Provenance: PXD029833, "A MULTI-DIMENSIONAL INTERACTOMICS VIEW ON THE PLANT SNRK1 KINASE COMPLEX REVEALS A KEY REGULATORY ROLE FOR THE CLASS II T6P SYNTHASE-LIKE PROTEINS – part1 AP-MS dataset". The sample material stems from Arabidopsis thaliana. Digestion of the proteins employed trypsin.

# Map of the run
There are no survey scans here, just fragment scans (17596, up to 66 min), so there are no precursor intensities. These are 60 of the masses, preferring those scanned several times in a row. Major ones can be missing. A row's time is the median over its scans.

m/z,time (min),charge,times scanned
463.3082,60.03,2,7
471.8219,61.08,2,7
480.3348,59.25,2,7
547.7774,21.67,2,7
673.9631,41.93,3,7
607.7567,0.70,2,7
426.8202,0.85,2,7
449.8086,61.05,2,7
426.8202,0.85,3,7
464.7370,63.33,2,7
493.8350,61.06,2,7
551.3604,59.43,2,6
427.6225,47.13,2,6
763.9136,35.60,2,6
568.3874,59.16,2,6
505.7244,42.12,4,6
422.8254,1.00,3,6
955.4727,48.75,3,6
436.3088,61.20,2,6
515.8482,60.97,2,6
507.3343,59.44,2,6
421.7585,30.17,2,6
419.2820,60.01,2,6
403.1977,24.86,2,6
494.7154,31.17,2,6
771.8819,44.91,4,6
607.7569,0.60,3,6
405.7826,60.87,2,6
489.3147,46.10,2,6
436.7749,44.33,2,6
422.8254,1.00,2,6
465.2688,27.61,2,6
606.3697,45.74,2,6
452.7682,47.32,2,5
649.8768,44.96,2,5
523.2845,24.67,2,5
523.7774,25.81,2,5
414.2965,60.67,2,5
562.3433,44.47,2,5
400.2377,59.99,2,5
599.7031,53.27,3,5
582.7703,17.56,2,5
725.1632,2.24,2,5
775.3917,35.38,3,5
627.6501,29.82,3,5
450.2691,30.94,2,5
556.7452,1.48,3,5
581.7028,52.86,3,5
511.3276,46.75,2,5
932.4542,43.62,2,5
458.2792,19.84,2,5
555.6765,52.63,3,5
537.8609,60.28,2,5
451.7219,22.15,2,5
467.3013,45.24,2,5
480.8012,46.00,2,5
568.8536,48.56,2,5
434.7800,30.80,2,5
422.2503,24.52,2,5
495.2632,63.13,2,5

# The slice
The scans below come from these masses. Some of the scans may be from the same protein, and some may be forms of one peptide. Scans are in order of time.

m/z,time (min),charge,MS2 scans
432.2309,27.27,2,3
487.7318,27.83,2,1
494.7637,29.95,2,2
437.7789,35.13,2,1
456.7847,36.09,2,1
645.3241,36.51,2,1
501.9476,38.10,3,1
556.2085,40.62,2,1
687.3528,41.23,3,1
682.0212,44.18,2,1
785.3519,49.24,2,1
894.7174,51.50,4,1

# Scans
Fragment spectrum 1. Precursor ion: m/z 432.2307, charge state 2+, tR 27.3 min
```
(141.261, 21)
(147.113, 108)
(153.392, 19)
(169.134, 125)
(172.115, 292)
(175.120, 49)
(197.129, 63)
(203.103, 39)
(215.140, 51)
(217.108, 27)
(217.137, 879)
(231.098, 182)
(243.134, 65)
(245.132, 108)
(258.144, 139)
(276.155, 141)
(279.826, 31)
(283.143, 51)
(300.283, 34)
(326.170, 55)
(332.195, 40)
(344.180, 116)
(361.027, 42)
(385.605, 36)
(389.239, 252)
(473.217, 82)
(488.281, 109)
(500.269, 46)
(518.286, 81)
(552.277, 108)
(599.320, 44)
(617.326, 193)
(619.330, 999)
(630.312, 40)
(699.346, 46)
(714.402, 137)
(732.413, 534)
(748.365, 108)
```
Annotated peaks: y1 = 147.113 | internal TE-CO = 203.103 | internal EL-CO = 215.140 | a2 = 217.137 | internal TE = 231.098 | internal EL = 243.134 | b2 = 245.132 | y2-H2O = 258.144 | y2 = 276.155 | internal TEL-H2O = 326.170 | internal TEL = 344.180 | y3 = 389.239 | y4-H2O = 500.269 | y4 = 518.286 | y5 = 619.330
Candidate peptides:
1. IMTELEK [0.85]
2. MITELEK [0.10]
The peaks leave doubt about the order of one residue pair.

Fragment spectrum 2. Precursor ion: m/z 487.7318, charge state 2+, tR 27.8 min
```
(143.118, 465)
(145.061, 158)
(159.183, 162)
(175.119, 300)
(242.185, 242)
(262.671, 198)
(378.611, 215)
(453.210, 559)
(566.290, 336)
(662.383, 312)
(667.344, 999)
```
Annotated peaks: b2 = 145.061 | y1 = 175.119 | y3 = 453.210 | y4 = 566.290 | y5 = 667.344
Candidate peptides:
1. SGYTLYDR [0.99]

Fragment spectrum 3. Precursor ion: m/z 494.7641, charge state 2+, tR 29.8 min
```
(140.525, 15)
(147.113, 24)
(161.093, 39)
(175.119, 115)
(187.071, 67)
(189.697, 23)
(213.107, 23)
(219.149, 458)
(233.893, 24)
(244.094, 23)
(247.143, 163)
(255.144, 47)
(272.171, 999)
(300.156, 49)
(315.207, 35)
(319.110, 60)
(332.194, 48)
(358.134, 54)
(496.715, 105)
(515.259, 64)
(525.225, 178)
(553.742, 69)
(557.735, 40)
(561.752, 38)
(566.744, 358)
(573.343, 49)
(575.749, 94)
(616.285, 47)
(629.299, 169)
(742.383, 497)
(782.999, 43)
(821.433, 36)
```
Annotated peaks: y1 = 175.119 | a2 = 219.149 | internal QD = 244.094 | b2 = 247.143 | y2-NH3 = 255.144 | y2 = 272.171 | internal NQD = 358.134 | y4 = 515.259 | y5 = 629.299 | y6 = 742.383
Candidate peptides:
1. FVLNQDPR [0.99]

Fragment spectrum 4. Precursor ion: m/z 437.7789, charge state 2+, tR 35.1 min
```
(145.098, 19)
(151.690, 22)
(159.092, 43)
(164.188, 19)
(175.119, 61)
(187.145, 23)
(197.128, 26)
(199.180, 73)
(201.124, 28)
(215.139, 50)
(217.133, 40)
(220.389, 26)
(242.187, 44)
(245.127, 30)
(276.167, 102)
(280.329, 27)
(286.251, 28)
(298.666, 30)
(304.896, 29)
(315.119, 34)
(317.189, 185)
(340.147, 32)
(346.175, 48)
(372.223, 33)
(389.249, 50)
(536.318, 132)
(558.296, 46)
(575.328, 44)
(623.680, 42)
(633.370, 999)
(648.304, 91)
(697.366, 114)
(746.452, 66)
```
Annotated peaks: y1 = 175.119 | internal TI-CO = 187.145 | internal TI-H2O = 197.128 | internal TI = 215.139 | internal PF-CO = 217.133 | b2 = 242.187 | internal PF = 245.127 | y5^2 = 317.189 | internal PFT = 346.175 | y3-NH3 = 372.223 | y3 = 389.249 | y4 = 536.318 | y5 = 633.370 | y6 = 746.452
Candidate peptides:
1. KIPFTIR [0.98]

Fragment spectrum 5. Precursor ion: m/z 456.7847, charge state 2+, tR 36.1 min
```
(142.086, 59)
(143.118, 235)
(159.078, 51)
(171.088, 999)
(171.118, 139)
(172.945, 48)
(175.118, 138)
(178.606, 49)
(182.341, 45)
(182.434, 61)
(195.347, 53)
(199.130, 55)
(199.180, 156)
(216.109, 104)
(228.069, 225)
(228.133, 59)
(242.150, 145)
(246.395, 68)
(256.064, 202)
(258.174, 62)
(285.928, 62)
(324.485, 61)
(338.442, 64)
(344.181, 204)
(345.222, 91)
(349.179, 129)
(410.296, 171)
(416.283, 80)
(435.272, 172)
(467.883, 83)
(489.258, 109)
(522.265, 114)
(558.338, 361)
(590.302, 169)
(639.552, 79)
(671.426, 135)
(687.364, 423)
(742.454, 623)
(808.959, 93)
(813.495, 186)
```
Annotated peaks: a2 = 143.118 | y1 = 175.118 | b3 = 242.150 | y3 = 345.222 | y5 = 558.338 | y6 = 671.426 | y7 = 742.454 | y8 = 813.495
Candidate peptides:
1. VAALNVLGR [0.99]

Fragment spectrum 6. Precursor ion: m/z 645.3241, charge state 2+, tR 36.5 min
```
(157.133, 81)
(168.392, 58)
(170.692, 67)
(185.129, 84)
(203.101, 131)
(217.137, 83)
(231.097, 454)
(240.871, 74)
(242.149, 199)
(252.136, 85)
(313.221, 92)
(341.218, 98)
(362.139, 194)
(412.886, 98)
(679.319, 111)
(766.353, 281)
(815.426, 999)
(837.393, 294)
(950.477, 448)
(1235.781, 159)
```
Annotated peaks: internal AL-CO = 157.133 | internal AL = 185.129 | a2 = 203.101 | b2 = 231.097 | b3 = 362.139 | y7 = 815.426
Candidate peptides:
1. TEMIPTEEALR [0.90]

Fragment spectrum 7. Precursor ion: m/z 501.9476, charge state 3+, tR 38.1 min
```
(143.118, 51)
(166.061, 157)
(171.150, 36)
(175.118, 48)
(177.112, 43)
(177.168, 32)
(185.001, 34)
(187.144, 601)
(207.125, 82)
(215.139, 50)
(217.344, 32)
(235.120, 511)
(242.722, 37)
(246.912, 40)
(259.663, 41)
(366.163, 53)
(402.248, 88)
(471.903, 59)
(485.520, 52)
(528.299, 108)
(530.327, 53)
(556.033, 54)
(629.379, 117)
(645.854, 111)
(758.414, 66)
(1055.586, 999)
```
Annotated peaks: y1 = 175.118 | a2 = 187.144 | internal PH-CO = 207.125 | b2 = 215.139 | internal PH = 235.120 | y3 = 402.248 | y9^2 = 528.299 | y5 = 629.379 | y6 = 758.414 | y9 = 1055.586
Candidate peptides:
1. TIPHPSLEQVNIR [0.99]

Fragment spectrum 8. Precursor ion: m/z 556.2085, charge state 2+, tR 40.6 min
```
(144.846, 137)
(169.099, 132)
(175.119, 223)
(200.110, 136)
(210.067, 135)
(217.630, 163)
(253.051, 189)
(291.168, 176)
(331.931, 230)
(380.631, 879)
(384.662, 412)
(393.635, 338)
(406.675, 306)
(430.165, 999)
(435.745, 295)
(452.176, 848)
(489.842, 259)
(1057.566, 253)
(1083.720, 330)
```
Annotated peaks: nothing assigned
Candidate peptides: not identified

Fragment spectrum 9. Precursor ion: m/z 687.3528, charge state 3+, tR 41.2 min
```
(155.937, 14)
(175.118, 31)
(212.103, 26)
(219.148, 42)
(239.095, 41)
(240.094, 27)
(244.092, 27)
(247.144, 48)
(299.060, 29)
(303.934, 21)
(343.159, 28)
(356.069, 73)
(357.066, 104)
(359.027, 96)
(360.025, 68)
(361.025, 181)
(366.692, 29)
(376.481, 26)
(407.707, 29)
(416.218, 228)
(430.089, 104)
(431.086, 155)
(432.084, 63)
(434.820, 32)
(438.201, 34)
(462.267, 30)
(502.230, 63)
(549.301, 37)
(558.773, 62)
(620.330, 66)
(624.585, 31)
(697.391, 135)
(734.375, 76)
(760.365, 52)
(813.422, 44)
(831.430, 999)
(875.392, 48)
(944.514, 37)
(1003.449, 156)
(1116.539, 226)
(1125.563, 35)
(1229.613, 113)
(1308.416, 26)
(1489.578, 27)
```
Annotated peaks: y1 = 175.118 | internal PN = 212.103 | internal DQ = 244.092 | y8-NH3^2 = 407.707 | y8^2 = 416.218 | b8^2 = 438.201 | y4 = 462.267 | b9^2 = 502.230 | y5 = 549.301 | b10^2 = 558.773 | y6 = 620.330 | y7 = 734.375 | b7 = 760.365 | y8-H2O = 813.422 | y8 = 831.430 | b8 = 875.392 | y9 = 944.514 | b9 = 1003.449 | b10 = 1116.539 | b11 = 1229.613
Candidate peptides:
1. KGEGM(ox)QLDQLIPNASLSSR [0.99]

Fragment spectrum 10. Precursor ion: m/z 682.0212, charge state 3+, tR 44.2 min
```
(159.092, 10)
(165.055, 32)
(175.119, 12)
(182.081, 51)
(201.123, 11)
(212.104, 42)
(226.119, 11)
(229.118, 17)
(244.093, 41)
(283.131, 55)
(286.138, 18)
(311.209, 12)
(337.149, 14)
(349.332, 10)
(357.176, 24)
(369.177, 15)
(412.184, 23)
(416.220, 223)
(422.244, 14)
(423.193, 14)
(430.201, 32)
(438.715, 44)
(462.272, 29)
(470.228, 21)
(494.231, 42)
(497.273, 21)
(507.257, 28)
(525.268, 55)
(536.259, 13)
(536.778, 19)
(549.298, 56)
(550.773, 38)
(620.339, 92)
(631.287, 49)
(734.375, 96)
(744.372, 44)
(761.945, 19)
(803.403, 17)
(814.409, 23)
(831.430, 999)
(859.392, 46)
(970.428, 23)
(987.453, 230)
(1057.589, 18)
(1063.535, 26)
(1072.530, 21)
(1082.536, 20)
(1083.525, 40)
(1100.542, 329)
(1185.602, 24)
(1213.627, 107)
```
Compared with scan 9, this peptide measures about 15.99 Da lighter. Shared peaks include that scan's y1, y4, y5, y6, y7, y8 and y8^2. Shifted by that mass, divided by the ion's charge: that scan's b7 to 744.372, b8 to 859.392, b8^2 to 430.201, b9 to 987.453, b9^2 to 494.231.
Annotated peaks: y1 = 175.119 | internal SL = 201.123 | internal PN = 212.104 | internal LD = 229.118 | internal DQ = 244.093 | internal QLD = 357.176 | y8^2 = 416.220 | b8^2 = 430.201 | y4 = 462.272 | b9^2 = 494.231 | y5 = 549.298 | b10^2 = 550.773 | y6 = 620.339 | b6 = 631.287 | y7 = 734.375 | b7 = 744.372 | y8-NH3 = 814.409 | y8 = 831.430 | b8 = 859.392 | b9-NH3 = 970.428 | b9 = 987.453 | y10 = 1057.589 | b10-H2O = 1082.536 | b10-NH3 = 1083.525 | b10 = 1100.542 | b11 = 1213.627
Candidate peptides:
1. KGEGMQLDQLIPNASLSSR [0.99]

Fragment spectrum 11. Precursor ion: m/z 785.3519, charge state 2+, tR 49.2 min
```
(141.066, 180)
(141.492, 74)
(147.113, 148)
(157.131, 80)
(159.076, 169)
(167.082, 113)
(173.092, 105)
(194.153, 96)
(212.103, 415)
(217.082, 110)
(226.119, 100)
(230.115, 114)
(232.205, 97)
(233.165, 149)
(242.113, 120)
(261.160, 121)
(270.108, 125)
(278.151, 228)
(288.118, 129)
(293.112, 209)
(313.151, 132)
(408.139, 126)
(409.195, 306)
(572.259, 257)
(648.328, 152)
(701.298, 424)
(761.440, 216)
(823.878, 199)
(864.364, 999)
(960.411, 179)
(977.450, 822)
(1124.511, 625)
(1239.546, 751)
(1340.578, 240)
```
Annotated peaks: b2-H2O = 141.066 | y1 = 147.113 | b2 = 159.076 | internal AT = 173.092 | b3-H2O = 212.103 | internal TD = 217.082 | b3 = 230.115 | internal FL-CO = 233.165 | internal FL = 261.160 | internal ATD-H2O = 270.108 | y2 = 278.151 | internal ATD = 288.118 | internal YE = 293.112 | b4-H2O = 313.151 | y3 = 409.195 | y4 = 572.259 | y5 = 701.298 | y6 = 864.364 | y7-NH3 = 960.411 | y7 = 977.450 | y8 = 1124.511 | y9 = 1239.546 | y10 = 1340.578
Candidate peptides:
1. ASATDFLYEYMMK [0.99]

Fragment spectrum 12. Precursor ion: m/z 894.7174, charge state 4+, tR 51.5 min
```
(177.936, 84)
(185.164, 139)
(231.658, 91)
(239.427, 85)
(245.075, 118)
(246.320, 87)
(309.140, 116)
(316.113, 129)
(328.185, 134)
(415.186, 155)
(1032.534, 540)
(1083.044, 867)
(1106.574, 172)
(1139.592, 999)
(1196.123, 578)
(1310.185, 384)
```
Annotated peaks: a2 = 185.164 | internal DE = 245.075 | internal DEA = 316.113 | b3 = 328.185 | y19^2 = 1032.534 | y20^2 = 1083.044 | y21^2 = 1139.592 | y22^2 = 1196.123 | y24^2 = 1310.185
Candidate peptides:
1. VLDEAVSSGVDIILTSGGVSMGDRDFVKPLLEEK [0.60]
2. other [0.40]

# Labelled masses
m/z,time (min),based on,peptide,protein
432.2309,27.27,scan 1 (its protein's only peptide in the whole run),IMTELEK,Uncharacterized protein (A0A178UJH9) (rests on one peptide)
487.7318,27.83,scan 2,SGYTLYDR,Mge2
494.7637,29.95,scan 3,FVLNQDPR,hypothetical protein (A0A178VLX5)
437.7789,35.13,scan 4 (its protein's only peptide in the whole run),KIPFTIR,NRPB6B (or a close relative) (rests on one peptide)
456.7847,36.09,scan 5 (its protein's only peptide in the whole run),VAALNVLGR,hypothetical protein (A0A7G2EDV5) (rests on one peptide)
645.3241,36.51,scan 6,TEMIPTEEALR,CNX1
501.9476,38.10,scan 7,TIPHPSLEQVNIR,hypothetical protein (A0A178VLX5)
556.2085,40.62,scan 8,unknown,-
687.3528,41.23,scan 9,KGEGM(ox)QLDQLIPNASLSSR,MED19B
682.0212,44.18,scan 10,KGEGMQLDQLIPNASLSSR,MED19B
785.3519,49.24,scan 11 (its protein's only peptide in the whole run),ASATDFLYEYMMK,hypothetical protein (A0A7G2EXP0) (rests on one peptide)
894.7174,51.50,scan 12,VLDEAVSSGVDIILTSGGVSMGDRDFVKPLLEEK (uncertain),"CNX1, if the peptide is right"

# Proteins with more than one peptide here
- Scans 3 and 7: 2 peptides of hypothetical protein (AXX17_At2g25620, A0A178VLX5). These scans cover residues 29-36 and 43-55 of its 122 residues.